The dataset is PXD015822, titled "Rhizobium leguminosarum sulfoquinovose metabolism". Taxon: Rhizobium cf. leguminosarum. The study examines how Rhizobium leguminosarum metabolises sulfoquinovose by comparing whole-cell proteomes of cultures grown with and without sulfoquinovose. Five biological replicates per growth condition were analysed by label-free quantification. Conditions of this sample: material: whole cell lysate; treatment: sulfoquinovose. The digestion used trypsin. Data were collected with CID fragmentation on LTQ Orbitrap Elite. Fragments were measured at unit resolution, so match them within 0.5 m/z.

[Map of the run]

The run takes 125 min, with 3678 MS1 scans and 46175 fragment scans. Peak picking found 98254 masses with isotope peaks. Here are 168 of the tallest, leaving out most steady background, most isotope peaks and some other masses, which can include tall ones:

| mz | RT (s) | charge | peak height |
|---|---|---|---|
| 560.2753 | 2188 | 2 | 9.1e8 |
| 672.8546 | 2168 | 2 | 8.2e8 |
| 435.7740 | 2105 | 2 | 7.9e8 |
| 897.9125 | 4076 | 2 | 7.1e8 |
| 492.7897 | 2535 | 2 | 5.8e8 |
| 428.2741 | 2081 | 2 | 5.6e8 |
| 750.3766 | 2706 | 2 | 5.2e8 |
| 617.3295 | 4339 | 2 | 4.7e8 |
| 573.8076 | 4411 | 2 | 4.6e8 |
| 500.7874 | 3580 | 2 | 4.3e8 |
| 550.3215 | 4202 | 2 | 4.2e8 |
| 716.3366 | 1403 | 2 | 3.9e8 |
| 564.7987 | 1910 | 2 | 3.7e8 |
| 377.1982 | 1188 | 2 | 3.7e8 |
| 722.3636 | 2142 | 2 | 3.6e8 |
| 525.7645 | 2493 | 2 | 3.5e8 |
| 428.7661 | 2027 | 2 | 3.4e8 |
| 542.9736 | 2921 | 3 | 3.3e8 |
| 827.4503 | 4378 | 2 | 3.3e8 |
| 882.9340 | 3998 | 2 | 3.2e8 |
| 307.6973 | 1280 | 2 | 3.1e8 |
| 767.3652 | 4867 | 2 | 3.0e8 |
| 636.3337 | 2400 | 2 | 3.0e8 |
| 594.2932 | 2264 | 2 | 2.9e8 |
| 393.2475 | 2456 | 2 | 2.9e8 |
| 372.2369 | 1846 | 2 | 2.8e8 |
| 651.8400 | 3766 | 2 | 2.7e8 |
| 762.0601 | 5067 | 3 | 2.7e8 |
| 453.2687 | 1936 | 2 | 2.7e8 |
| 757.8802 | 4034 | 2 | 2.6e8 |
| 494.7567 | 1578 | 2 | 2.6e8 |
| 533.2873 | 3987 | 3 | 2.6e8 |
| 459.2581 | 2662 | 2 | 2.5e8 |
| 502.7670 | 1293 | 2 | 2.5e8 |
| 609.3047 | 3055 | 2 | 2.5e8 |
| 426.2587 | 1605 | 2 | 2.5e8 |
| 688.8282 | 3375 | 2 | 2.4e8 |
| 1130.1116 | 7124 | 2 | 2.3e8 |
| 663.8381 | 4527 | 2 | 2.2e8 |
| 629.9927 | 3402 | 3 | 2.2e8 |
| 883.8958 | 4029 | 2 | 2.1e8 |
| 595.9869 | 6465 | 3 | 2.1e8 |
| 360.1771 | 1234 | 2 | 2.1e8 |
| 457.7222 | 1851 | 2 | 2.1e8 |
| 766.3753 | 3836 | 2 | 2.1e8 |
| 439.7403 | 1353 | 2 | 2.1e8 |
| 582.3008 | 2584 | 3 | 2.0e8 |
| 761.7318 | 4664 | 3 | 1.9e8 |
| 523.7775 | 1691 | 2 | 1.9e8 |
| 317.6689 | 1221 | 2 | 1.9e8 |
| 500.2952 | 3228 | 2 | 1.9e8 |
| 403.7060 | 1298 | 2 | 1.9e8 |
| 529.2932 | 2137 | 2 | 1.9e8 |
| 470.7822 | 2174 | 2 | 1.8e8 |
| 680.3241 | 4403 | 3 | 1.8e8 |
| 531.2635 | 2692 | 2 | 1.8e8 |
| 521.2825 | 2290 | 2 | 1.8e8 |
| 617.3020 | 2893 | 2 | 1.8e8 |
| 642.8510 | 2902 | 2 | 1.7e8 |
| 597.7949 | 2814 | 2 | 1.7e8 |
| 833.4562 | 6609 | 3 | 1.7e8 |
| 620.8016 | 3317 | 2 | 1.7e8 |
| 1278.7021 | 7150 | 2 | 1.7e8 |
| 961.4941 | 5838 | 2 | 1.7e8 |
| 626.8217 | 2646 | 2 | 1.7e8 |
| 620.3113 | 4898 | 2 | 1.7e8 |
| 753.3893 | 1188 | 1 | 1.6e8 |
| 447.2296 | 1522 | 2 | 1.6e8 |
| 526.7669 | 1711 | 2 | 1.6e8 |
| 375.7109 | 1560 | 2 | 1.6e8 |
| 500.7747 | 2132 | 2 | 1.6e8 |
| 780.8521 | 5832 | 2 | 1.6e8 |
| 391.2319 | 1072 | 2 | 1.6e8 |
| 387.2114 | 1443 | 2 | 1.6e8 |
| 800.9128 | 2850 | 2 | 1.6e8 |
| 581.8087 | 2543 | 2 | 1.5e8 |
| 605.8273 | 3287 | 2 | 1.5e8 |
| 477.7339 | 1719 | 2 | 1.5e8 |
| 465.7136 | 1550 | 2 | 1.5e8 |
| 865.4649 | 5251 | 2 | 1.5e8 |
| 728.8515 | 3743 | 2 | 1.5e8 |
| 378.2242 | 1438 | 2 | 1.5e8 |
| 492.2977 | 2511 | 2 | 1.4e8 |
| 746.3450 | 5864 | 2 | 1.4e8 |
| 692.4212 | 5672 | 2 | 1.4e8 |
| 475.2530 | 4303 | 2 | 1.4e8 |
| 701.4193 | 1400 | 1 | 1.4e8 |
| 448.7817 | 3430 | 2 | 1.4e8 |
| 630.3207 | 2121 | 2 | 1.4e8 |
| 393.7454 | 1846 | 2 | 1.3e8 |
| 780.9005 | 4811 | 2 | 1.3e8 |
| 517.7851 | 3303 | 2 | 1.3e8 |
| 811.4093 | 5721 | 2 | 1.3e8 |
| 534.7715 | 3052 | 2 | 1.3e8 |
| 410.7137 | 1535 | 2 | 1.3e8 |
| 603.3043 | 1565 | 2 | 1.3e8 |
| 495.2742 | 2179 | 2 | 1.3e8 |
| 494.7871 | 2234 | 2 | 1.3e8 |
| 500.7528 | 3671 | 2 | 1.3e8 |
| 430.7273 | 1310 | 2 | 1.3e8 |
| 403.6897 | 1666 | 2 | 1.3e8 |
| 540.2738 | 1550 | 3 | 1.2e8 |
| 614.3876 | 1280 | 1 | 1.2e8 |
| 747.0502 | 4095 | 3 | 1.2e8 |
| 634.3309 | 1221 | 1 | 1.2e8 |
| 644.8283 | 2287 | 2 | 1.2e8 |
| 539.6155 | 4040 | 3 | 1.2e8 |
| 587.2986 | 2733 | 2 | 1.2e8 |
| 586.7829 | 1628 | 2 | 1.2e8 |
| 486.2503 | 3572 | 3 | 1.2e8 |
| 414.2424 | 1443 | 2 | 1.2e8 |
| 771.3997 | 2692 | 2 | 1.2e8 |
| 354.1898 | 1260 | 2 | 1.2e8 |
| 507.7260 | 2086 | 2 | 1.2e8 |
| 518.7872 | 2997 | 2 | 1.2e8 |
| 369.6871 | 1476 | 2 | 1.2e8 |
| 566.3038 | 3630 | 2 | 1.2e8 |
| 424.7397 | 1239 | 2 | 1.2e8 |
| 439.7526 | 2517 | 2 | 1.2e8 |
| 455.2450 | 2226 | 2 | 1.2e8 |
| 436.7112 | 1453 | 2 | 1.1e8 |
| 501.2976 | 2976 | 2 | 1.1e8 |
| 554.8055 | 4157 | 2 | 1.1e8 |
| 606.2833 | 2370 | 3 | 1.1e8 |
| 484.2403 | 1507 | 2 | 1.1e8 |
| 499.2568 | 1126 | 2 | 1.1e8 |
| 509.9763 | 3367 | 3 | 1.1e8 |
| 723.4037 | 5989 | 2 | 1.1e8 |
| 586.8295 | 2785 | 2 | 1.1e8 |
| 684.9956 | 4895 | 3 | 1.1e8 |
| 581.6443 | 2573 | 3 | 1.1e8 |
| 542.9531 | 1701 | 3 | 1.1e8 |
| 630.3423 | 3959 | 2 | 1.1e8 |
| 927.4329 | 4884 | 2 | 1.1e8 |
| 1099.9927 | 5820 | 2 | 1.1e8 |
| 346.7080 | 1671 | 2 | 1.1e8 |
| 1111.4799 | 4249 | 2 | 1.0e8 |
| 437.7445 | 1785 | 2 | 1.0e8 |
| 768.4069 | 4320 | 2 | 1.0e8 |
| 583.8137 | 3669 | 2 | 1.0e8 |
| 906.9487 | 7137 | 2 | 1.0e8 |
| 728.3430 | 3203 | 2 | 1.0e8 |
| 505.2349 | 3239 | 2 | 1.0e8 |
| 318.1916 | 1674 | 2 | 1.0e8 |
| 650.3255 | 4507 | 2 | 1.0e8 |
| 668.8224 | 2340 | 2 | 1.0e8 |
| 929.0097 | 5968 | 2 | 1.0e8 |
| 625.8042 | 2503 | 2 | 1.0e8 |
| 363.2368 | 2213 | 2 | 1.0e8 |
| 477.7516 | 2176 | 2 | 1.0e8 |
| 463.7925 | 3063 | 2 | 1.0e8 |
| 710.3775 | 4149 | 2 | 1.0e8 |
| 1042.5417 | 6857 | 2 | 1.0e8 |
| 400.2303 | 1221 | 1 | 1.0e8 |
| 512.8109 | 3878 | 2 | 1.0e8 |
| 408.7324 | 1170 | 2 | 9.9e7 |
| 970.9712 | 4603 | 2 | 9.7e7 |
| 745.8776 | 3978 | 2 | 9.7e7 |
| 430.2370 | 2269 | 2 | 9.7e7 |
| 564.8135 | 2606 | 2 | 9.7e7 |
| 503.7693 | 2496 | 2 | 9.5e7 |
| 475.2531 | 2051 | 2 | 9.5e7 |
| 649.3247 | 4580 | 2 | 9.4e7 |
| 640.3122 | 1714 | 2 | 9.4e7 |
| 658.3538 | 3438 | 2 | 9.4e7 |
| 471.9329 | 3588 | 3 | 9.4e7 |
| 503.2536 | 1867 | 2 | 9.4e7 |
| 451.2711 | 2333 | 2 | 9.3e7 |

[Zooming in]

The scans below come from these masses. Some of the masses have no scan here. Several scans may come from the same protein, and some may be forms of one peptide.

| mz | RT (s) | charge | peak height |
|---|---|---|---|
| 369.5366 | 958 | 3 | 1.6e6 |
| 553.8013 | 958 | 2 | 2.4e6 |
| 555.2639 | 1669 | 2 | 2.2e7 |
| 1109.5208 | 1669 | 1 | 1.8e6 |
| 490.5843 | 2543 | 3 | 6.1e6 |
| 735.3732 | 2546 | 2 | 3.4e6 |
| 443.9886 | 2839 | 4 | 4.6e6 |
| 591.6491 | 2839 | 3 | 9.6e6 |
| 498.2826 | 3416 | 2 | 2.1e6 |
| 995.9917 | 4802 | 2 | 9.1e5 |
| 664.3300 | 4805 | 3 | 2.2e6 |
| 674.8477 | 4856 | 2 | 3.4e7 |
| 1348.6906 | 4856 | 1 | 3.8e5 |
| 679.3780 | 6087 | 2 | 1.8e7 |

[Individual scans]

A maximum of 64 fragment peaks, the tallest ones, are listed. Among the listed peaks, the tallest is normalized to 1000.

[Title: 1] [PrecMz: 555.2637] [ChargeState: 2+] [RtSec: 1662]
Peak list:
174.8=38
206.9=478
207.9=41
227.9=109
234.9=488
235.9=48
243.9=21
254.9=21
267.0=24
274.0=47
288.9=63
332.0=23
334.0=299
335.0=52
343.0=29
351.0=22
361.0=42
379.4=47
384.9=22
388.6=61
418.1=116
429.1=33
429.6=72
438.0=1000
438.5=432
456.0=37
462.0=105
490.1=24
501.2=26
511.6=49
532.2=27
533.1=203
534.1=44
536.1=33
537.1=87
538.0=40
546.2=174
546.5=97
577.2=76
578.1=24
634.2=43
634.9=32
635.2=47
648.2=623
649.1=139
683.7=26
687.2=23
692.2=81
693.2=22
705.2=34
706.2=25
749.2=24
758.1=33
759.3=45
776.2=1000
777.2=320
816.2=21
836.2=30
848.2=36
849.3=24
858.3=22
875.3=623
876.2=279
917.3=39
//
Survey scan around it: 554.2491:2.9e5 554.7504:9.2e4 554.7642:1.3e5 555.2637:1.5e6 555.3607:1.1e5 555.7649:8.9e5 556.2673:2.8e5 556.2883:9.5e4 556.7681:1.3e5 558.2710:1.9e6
Top candidate: SFVQDDGSVR
Reliability: 99%
Source protein: Nucleotidyltransferase family protein (ELH90_35450, A0A7M3DJ46, Rhizobium leguminosarum)
Identified fragments: 776.2: y7, 438.0: y8^2, 875.3: y8, 648.2: y6, 234.9: b2, 206.9: a2, 777.2: y7 isotope, 334.0: b3, 876.2: y8 isotope, 533.1: y5, 546.2: prec-H2O^2, 649.1: y6 isotope, 418.1: y4, 462.0: b4, 692.2: b6, 577.2: b5, 511.6: y9^2, 274.0: y2, 759.3: y7-NH3, 534.1: y5 isotope, 361.0: y3, 917.3: b9-H2O, 758.1: y7-H2O, 836.2: b8, 578.1: b5 isotope, 749.2: b7, 267.0: y5^2, 693.2: b6 isotope, 858.3: y8-NH3

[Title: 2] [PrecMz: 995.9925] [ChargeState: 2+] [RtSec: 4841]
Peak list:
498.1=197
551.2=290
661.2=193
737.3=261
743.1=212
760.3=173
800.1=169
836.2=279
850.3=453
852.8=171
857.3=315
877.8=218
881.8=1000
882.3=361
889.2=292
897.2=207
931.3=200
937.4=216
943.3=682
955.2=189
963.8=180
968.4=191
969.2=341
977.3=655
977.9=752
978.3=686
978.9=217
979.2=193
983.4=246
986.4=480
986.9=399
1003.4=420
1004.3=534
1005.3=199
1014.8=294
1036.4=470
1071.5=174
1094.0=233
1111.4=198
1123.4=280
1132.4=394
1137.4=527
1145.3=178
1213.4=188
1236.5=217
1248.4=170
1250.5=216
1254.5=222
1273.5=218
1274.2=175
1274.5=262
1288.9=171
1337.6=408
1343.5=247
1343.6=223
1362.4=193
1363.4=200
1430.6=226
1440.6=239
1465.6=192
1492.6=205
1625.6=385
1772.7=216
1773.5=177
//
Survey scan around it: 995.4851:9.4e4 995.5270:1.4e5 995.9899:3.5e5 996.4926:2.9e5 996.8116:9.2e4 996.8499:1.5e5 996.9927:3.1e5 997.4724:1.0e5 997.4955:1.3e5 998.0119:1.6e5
Top candidate: EVHC(+57.02)QSLTSVLWFSAAR
Reliability: 99%
Source protein: Nucleotidyltransferase family protein (ELH90_35450, A0A7M3DJ46, Rhizobium leguminosarum)
Identified fragments: 881.8: y15^2, 1137.4: y10, 1036.4: y9, 850.3: y7, 1337.6: y12, 986.9: prec-H2O^2, 1625.6: y14, 551.2: y5, 1123.4: b10-H2O, 836.2: b7-H2O, 737.3: y6, 1440.6: b12, 1254.5: b11, 1236.5: b11-H2O, 1250.5: y11, 931.3: y16^2 or y8-H2O, 498.1: a4, 1465.6: y13, 955.2: b8

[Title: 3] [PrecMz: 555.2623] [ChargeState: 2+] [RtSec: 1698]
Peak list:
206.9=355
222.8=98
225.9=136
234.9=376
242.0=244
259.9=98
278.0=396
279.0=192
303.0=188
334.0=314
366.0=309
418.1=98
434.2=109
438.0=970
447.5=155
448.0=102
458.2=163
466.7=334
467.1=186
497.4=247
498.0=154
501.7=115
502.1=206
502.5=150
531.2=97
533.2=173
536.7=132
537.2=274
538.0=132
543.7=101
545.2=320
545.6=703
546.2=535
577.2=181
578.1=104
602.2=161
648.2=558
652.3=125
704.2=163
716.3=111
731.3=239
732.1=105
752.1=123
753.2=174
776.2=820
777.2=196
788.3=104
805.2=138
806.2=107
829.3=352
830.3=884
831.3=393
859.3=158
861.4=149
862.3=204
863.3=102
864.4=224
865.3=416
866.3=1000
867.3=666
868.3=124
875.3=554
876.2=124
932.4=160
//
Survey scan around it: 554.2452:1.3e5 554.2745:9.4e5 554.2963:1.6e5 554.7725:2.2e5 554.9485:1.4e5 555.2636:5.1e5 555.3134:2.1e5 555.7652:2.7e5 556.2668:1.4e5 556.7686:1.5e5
The same precursor as scan 1. Shared peaks include that scan's b3, b5, y4, y5, y6, y7, y8 and y8^2.
Top candidate: SFVQDDGSVR
Reliability: 95%
Source protein: Nucleotidyltransferase family protein (ELH90_35450, A0A7M3DJ46, Rhizobium leguminosarum)
Identified fragments: 438.0: y8^2, 776.2: y7, 648.2: y6, 875.3: y8, 546.2: prec-H2O^2, 234.9: b2, 206.9: a2, 334.0: b3, 731.3: b7-H2O, 777.2: y7 isotope, 577.2: b5, 533.2: y5, 876.2: y8 isotope, 434.2: a4, 418.1: y4

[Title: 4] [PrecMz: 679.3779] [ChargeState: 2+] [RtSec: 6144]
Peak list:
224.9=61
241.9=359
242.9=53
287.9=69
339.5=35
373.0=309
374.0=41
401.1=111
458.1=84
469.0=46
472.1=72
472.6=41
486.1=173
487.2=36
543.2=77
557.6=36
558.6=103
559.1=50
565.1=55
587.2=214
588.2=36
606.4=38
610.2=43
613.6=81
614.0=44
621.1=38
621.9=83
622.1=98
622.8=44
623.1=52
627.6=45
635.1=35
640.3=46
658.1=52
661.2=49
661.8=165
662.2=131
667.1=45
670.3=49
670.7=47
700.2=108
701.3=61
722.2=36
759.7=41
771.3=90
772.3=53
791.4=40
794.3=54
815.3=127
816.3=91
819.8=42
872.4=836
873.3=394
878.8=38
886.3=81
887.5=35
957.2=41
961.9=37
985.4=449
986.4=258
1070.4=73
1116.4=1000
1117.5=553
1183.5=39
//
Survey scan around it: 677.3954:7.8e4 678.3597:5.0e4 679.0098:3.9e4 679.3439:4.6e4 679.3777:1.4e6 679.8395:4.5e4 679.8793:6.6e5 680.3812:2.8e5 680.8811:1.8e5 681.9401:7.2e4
Top candidate: LQMLGDIDALLR
Reliability: 99%
Source protein: Nucleotidyltransferase family protein (ELH90_35450, A0A7M3DJ46, Rhizobium leguminosarum)
Identified fragments: 1116.4: y10, 872.4: y8, 1117.5: y10 isotope, 985.4: y9, 873.3: y8 isotope, 241.9: b2, 373.0: b3, 986.4: y9 isotope, 587.2: y5, 486.1: b4, 815.3: y7, 401.1: y3, 700.2: y6, 558.6: y10^2, 771.3: b7, 458.1: a4, 886.3: b8, 613.6: y11-H2O^2, 543.2: b5, 1070.4: b10, 472.1: y4, 287.9: y2, 701.3: y6 isotope, 224.9: b2-NH3, 772.3: b7 isotope, 658.1: b6, 670.3: prec-H2O^2, 374.0: b3 isotope, 957.2: b9, 1183.5: b11, 487.2: b4 isotope, 588.2: y5 isotope

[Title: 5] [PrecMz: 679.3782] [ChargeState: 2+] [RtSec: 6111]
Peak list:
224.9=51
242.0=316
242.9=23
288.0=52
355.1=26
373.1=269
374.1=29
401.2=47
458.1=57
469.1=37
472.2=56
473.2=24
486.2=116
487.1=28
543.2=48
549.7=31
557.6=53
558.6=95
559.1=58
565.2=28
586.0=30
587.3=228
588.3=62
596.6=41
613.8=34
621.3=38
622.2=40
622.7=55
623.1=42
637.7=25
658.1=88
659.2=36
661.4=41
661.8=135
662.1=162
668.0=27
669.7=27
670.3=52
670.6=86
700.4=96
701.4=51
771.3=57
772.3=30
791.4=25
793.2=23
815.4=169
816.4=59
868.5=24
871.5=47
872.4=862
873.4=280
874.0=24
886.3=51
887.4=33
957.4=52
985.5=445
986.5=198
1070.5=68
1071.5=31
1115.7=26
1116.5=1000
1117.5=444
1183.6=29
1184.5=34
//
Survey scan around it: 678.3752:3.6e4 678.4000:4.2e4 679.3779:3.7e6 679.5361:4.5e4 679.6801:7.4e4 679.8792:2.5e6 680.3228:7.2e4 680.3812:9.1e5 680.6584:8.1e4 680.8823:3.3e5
Same precursor as scan 4. Shared peaks include that scan's y4, y5, y6, y7, y8, y9, y10 and y10^2.
Top candidate: LQMLGDIDALLR
Reliability: 99%
Source protein: Nucleotidyltransferase family protein (ELH90_35450, A0A7M3DJ46, Rhizobium leguminosarum)
Identified fragments: 1116.5: y10, 872.4: y8, 985.5: y9, 1117.5: y10 isotope, 242.0: b2, 873.4: y8 isotope, 373.1: b3, 587.3: y5, 986.5: y9 isotope, 815.4: y7, 486.2: b4, 700.4: y6, 558.6: y10^2, 658.1: b6, 670.6: prec-H2O^2, 1070.5: b10, 588.3: y5 isotope, 816.4: y7 isotope, 771.3: b7, 472.2: y4, 622.7: y11^2, 957.4: b9, 288.0: y2, 701.4: y6 isotope, 886.3: b8, 543.2: b5, 401.2: y3, 469.1: b4-NH3, 659.2: b6 isotope, 887.4: b8 isotope, 1071.5: b10 isotope, 772.3: b7 isotope, 374.1: b3 isotope, 1183.6: b11, 487.1: b4 isotope, 355.1: b3-H2O, 473.2: y4 isotope

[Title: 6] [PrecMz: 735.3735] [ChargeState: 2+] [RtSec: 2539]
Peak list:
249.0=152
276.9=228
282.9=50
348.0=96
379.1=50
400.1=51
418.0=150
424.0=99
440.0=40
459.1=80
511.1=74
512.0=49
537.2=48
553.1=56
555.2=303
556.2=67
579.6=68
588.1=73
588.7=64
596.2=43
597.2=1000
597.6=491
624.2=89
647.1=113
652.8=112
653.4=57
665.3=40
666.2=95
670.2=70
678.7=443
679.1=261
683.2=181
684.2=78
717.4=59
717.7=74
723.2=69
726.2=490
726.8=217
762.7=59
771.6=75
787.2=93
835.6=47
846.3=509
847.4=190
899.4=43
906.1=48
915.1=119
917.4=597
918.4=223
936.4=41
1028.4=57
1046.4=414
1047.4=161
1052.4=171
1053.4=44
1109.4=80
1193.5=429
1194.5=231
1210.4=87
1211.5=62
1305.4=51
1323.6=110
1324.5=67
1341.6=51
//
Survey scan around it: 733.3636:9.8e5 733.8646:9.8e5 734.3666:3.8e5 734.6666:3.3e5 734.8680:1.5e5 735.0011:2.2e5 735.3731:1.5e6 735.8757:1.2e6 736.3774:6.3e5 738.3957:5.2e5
Top candidate: IYFEAYQHGTLK
Reliability: 99%
Source protein: Nucleotidyltransferase family protein (ELH90_35450, A0A7M3DJ46, Rhizobium leguminosarum)
Identified fragments: 597.2: y10^2, 917.4: y8, 846.3: y7, 726.2: prec-H2O^2, 678.7: y11^2, 1193.5: y10, 1046.4: y9, 555.2: y5, 1194.5: y10 isotope, 276.9: b2, 918.4: y8 isotope, 847.4: y7 isotope, 683.2: y6, 1052.4: b8, 1047.4: y9 isotope, 249.0: a2, 418.0: y4, 1323.6: b11, 424.0: b3, 666.2: y6-NH3, 787.2: b6, 624.2: b5, 1210.4: b10, 459.1: y8^2, 1109.4: b9, 684.2: y6 isotope, 556.2: y5 isotope, 1324.5: b11 isotope, 1211.5: b10 isotope, 1028.4: y9-H2O, 553.1: b4, 400.1: y4-H2O, 537.2: y5-H2O, 1053.4: b8 isotope, 899.4: y8-H2O, 596.2: a5, 665.3: y6-H2O

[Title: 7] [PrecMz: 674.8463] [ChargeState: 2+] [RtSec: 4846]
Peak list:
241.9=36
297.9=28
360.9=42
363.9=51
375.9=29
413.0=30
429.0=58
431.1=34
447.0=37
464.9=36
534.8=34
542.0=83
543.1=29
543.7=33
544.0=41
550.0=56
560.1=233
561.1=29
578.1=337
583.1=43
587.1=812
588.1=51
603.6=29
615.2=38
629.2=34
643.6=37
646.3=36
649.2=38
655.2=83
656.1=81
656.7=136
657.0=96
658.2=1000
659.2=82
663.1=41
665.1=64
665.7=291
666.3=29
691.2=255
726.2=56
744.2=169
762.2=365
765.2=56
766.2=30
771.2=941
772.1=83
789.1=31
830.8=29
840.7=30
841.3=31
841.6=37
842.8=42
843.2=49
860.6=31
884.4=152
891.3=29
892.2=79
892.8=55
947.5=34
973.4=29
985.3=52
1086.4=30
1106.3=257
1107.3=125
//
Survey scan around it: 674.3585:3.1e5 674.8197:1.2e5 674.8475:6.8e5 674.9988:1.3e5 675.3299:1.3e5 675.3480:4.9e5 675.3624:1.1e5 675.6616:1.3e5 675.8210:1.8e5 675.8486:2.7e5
Top candidate: FDTTLIAPEWR
Reliability: 99%
Source protein: Nucleotidyltransferase family protein (ELH90_35450, A0A7M3DJ46, Rhizobium leguminosarum)
Identified fragments: 658.2: y5, 771.2: y6, 587.1: y4, 762.2: b7, 578.1: b5, 665.7: prec-H2O^2, 691.2: b6, 560.1: b5-H2O, 744.2: b7-H2O, 884.4: y7, 772.1: y6 isotope, 659.2: y5 isotope, 985.3: y8, 363.9: b3, 588.1: y4 isotope, 360.9: y2, 447.0: b4-H2O, 543.7: y9^2, 841.3: b8-H2O, 1086.4: y9, 561.1: b5-H2O isotope

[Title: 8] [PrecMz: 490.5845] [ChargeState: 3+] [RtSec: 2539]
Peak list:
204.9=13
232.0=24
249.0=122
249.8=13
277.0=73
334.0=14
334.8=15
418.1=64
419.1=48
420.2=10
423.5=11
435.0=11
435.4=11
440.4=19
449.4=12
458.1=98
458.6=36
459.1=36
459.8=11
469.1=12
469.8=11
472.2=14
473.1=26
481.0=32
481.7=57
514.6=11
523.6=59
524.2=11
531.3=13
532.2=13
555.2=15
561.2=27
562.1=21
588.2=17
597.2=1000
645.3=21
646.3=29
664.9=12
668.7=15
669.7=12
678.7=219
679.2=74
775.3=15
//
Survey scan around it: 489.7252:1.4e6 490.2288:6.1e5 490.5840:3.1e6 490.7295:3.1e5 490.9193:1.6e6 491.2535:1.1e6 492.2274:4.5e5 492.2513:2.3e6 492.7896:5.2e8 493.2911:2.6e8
Same neutral mass as scan 6, in a different charge state and at about the same time. Recurring here: scan 6's b2, y4, y10^2 and y11^2.
Top candidate: IYFEAYQHGTLK
Reliability: 99%
Source protein: Nucleotidyltransferase family protein (ELH90_35450, A0A7M3DJ46, Rhizobium leguminosarum)
Identified fragments: 597.2: y10^2, 678.7: y11^2, 249.0: a2, 458.1: b7^2, 277.0: b2, 418.1: y4, 523.6: y9^2

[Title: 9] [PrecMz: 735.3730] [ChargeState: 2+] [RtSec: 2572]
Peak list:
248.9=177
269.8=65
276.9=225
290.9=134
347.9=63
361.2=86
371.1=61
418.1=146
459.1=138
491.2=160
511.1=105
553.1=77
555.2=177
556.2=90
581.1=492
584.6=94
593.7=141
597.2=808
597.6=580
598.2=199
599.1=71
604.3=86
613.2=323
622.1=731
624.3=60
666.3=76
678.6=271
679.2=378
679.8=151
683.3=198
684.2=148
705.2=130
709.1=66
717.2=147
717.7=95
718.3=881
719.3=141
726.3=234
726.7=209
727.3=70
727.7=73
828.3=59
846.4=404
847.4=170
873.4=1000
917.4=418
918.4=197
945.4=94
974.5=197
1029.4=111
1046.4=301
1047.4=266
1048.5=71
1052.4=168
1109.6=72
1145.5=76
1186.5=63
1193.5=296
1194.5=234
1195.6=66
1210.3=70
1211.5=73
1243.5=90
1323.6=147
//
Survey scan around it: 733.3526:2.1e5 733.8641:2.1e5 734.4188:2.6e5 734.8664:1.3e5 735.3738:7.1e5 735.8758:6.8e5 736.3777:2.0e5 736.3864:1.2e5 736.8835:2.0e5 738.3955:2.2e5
The same neutral mass as scan 8, in a different charge state. Shared peaks include that scan's y4, y10^2 and y11^2.
Top candidate: IYFEAYQHGTLK
Reliability: 99%
Source protein: Nucleotidyltransferase family protein (ELH90_35450, A0A7M3DJ46, Rhizobium leguminosarum)
Identified fragments: 597.2: y10^2, 917.4: y8, 846.4: y7, 679.2: y11^2, 1046.4: y9, 1193.5: y10, 726.3: prec-H2O^2, 1194.5: y10 isotope, 683.3: y6, 918.4: y8 isotope, 555.2: y5, 847.4: y7 isotope, 1052.4: b8, 1323.6: b11, 418.1: y4, 459.1: y8^2, 1029.4: y9-NH3, 361.2: y3, 553.1: b4, 666.3: y6-NH3, 1109.6: b9, 1210.3: b10, 624.3: b5, 828.3: y7-H2O

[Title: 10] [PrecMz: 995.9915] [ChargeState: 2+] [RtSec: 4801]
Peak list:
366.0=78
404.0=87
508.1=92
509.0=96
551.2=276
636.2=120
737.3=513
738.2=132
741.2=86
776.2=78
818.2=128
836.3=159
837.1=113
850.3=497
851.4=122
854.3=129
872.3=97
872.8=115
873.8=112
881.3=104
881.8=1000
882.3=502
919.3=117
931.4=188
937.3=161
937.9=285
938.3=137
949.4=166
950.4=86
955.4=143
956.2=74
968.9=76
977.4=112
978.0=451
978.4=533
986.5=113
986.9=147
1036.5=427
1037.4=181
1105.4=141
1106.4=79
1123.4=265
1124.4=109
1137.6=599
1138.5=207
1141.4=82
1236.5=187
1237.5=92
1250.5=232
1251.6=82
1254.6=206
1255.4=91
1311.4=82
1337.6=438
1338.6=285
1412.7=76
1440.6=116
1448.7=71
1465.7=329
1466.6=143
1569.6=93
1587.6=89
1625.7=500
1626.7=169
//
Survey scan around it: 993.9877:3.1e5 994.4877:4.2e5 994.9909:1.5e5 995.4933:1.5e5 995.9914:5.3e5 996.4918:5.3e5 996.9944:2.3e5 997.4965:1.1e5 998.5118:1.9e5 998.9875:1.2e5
The same precursor as scan 2. Shared peaks include scan 2's y7, y9, y10, y11, y12, y13, y14 and y15^2.
Top candidate: EVHC(+57.02)QSLTSVLWFSAAR
Reliability: 99%
Source protein: Nucleotidyltransferase family protein (ELH90_35450, A0A7M3DJ46, Rhizobium leguminosarum)
Identified fragments: 881.8: y15^2, 1137.6: y10, 737.3: y6, 1625.7: y14, 850.3: y7, 1337.6: y12, 1036.5: y9, 1465.7: y13, 1338.6: y12 isotope, 551.2: y5, 1123.4: b10-H2O, 1250.5: y11, 1138.5: y10 isotope, 1254.6: b11, 931.4: y8-H2O or y16^2, 1236.5: b11-H2O, 1037.4: y9 isotope, 1626.7: y14 isotope, 949.4: y8, 937.3: b8-H2O, 836.3: b7-H2O, 986.9: prec-H2O^2, 955.4: b8, 1466.6: y13 isotope, 738.2: y6 isotope, 854.3: b7, 851.4: y7 isotope, 636.2: b5-H2O, 1440.6: b12, 1569.6: b13-H2O, 508.1: b4-H2O, 1587.6: b13, 404.0: y4, 741.2: b6, 950.4: y8 isotope, 1141.4: b10, 1251.6: y11 isotope, 366.0: b3, 1412.7: a12, 956.2: b8 isotope, 1448.7: y13-NH3

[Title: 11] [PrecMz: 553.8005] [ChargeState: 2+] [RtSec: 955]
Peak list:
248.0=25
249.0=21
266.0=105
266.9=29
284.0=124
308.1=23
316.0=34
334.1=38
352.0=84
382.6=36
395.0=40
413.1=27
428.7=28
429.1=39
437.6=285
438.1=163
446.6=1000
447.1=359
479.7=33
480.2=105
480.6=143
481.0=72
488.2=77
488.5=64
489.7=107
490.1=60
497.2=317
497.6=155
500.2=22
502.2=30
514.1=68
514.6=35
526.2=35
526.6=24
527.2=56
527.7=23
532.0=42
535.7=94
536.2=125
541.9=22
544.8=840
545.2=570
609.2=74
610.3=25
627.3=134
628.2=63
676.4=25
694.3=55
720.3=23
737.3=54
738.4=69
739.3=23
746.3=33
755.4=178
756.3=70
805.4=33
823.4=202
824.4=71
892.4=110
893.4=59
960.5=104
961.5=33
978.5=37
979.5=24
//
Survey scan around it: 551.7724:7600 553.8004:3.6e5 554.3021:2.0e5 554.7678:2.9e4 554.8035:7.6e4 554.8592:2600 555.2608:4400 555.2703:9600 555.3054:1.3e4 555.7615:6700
Top candidate: ITHQTLEHK
Reliability: 99%
Source protein: Nucleotidyltransferase family protein (ELH90_35450, A0A7M3DJ46, Rhizobium leguminosarum)
Identified fragments: 446.6: y7^2, 544.8: prec-H2O^2, 497.2: y8^2, 437.6: y7-H2O^2, 823.4: b7, 755.4: y6, 480.6: b8^2, 627.3: y5, 284.0: y2, 892.4: y7, 480.2: b4, 960.5: b8, 352.0: b3, 609.2: y5-H2O, 824.4: b7 isotope, 756.3: y6 isotope, 738.4: y6-NH3, 628.2: y5 isotope, 893.4: y7 isotope, 694.3: b6, 737.3: y6-H2O, 334.1: b3-H2O, 526.2: y4, 961.5: b8 isotope, 805.4: b7-H2O, 413.1: y3, 676.4: b6-H2O, 739.3: y6-NH3 isotope

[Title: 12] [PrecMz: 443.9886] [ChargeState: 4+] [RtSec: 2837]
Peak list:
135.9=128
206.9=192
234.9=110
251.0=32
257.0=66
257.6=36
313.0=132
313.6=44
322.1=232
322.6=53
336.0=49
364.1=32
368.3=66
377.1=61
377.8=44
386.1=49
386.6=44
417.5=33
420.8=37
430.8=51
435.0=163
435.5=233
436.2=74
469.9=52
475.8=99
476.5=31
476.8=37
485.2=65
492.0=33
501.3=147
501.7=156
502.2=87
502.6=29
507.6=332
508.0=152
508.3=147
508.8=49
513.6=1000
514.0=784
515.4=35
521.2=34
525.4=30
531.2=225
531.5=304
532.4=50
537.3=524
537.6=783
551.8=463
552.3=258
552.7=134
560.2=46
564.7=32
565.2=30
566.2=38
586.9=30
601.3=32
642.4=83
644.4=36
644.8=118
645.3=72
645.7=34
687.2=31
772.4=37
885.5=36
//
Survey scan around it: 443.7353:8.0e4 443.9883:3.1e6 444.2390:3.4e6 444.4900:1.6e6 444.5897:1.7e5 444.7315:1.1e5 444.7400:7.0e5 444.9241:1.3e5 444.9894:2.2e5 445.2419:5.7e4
Top candidate: YALHSVTMVEEIRPK
Reliability: 99%
Source protein: Nucleotidyltransferase family protein (ELH90_35450, A0A7M3DJ46, Rhizobium leguminosarum)
Identified fragments: 514.0: y13^3, 537.6: y14^3, 551.8: y9^2, 435.5: y7^2, 322.1: y5^2, 501.3: y8^2, 644.8: y11^2, 642.4: y5, 485.2: b4, 772.4: b7, 885.5: b8-H2O

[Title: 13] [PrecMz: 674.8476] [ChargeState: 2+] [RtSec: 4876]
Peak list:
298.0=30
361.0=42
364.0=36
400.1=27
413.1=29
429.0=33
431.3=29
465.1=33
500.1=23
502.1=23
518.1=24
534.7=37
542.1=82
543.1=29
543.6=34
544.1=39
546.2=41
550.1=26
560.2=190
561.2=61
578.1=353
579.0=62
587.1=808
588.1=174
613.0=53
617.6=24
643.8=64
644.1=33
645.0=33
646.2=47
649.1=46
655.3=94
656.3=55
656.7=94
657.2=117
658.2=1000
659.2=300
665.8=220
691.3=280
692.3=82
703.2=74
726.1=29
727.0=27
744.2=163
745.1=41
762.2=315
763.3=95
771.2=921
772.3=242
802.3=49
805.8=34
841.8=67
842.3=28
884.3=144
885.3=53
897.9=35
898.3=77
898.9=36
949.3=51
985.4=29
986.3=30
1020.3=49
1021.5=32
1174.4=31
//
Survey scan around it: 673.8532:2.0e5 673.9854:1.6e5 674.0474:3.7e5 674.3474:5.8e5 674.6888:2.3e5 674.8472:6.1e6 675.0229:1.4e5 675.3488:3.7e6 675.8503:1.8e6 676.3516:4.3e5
Same precursor as scan 7. Recurring here: that scan's b7, y2, y4, y5, y6, y7, y8 and y9^2.
Top candidate: FDTTLIAPEWR
Reliability: 99%
Source protein: Nucleotidyltransferase family protein (ELH90_35450, A0A7M3DJ46, Rhizobium leguminosarum)
Identified fragments: 658.2: y5, 771.2: y6, 587.1: y4, 578.1: b5, 762.2: b7, 659.2: y5 isotope, 691.3: b6, 772.3: y6 isotope, 665.8: prec-H2O^2, 560.2: b5-H2O, 588.1: y4 isotope, 744.2: b7-H2O, 884.3: y7, 763.3: b7 isotope, 692.3: b6 isotope, 579.0: b5 isotope, 561.2: b5-H2O isotope, 885.3: y7 isotope, 361.0: y2, 745.1: b7-H2O isotope, 364.0: b3, 543.6: y9^2, 465.1: b4, 1174.4: b10, 985.4: y8, 550.1: a5

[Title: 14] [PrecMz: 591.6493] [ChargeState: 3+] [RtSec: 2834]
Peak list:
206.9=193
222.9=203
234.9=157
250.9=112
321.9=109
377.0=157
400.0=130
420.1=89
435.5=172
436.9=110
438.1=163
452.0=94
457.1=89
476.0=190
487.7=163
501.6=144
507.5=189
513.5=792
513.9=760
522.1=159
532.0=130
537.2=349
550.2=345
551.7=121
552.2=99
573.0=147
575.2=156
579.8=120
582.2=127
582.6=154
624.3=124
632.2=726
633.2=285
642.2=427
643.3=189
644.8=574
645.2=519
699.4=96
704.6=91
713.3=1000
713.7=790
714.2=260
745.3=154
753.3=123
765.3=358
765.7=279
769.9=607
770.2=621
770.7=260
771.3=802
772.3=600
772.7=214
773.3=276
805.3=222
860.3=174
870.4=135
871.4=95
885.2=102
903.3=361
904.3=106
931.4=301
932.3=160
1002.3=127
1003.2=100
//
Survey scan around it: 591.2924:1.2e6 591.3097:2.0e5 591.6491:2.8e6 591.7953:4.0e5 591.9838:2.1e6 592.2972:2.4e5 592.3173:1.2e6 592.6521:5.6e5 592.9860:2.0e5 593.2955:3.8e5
Same neutral mass as scan 12, in a different charge state and at about the same time. Shared peaks include scan 12's y5, y9^2, y11^2, y13^3 and y14^3.
Top candidate: YALHSVTMVEEIRPK
Reliability: 99%
Source protein: Nucleotidyltransferase family protein (ELH90_35450, A0A7M3DJ46, Rhizobium leguminosarum)
Identified fragments: 713.3: y12^2, 771.3: y6, 513.9: y13^3, 770.2: y13^2, 644.8: y11^2, 642.2: y5, 903.3: b8, 765.3: b13^2, 537.2: y14^3, 643.3: y5 isotope, 234.9: b2, 501.6: b9^2 or y8^2, 870.4: y7, 400.0: y3, 624.3: y5-H2O, 753.3: y6-H2O, 551.7: y9^2, 904.3: b8 isotope, 871.4: y7 isotope, 452.0: b8^2, 457.1: a4

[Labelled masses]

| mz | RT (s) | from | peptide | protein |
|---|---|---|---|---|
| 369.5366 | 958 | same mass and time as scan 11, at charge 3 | ITHQTLEHK | Nucleotidyltransferase family protein (A0A7M3DJ46) |
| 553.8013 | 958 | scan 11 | ITHQTLEHK | Nucleotidyltransferase family protein (A0A7M3DJ46) |
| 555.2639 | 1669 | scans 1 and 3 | SFVQDDGSVR | Nucleotidyltransferase family protein (A0A7M3DJ46) |
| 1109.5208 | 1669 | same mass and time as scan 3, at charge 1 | SFVQDDGSVR | Nucleotidyltransferase family protein (A0A7M3DJ46) |
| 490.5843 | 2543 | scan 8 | IYFEAYQHGTLK | Nucleotidyltransferase family protein (A0A7M3DJ46) |
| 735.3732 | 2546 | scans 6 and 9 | IYFEAYQHGTLK | Nucleotidyltransferase family protein (A0A7M3DJ46) |
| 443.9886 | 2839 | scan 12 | YALHSVTMVEEIRPK | Nucleotidyltransferase family protein (A0A7M3DJ46) |
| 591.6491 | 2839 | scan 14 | YALHSVTMVEEIRPK | Nucleotidyltransferase family protein (A0A7M3DJ46) |
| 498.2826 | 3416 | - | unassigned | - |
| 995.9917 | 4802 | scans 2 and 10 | EVHC(+57.02)QSLTSVLWFSAAR | Nucleotidyltransferase family protein (A0A7M3DJ46) |
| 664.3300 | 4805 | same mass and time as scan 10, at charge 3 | EVHC(+57.02)QSLTSVLWFSAAR | Nucleotidyltransferase family protein (A0A7M3DJ46) |
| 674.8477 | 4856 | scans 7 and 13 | FDTTLIAPEWR | Nucleotidyltransferase family protein (A0A7M3DJ46) |
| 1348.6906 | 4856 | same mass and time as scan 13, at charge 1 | FDTTLIAPEWR | Nucleotidyltransferase family protein (A0A7M3DJ46) |
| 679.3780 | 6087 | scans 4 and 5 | LQMLGDIDALLR | Nucleotidyltransferase family protein (A0A7M3DJ46) |

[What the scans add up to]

- Scans 1, 2, 3, 4, 5, 6, 7, 8, 9, 10, 11, 12, 13 and 14: 7 peptides of Nucleotidyltransferase family protein (ELH90_35450, A0A7M3DJ46, Rhizobium leguminosarum). These scans cover residues 170-204, 210-219 and 252-292 of its 371 residues.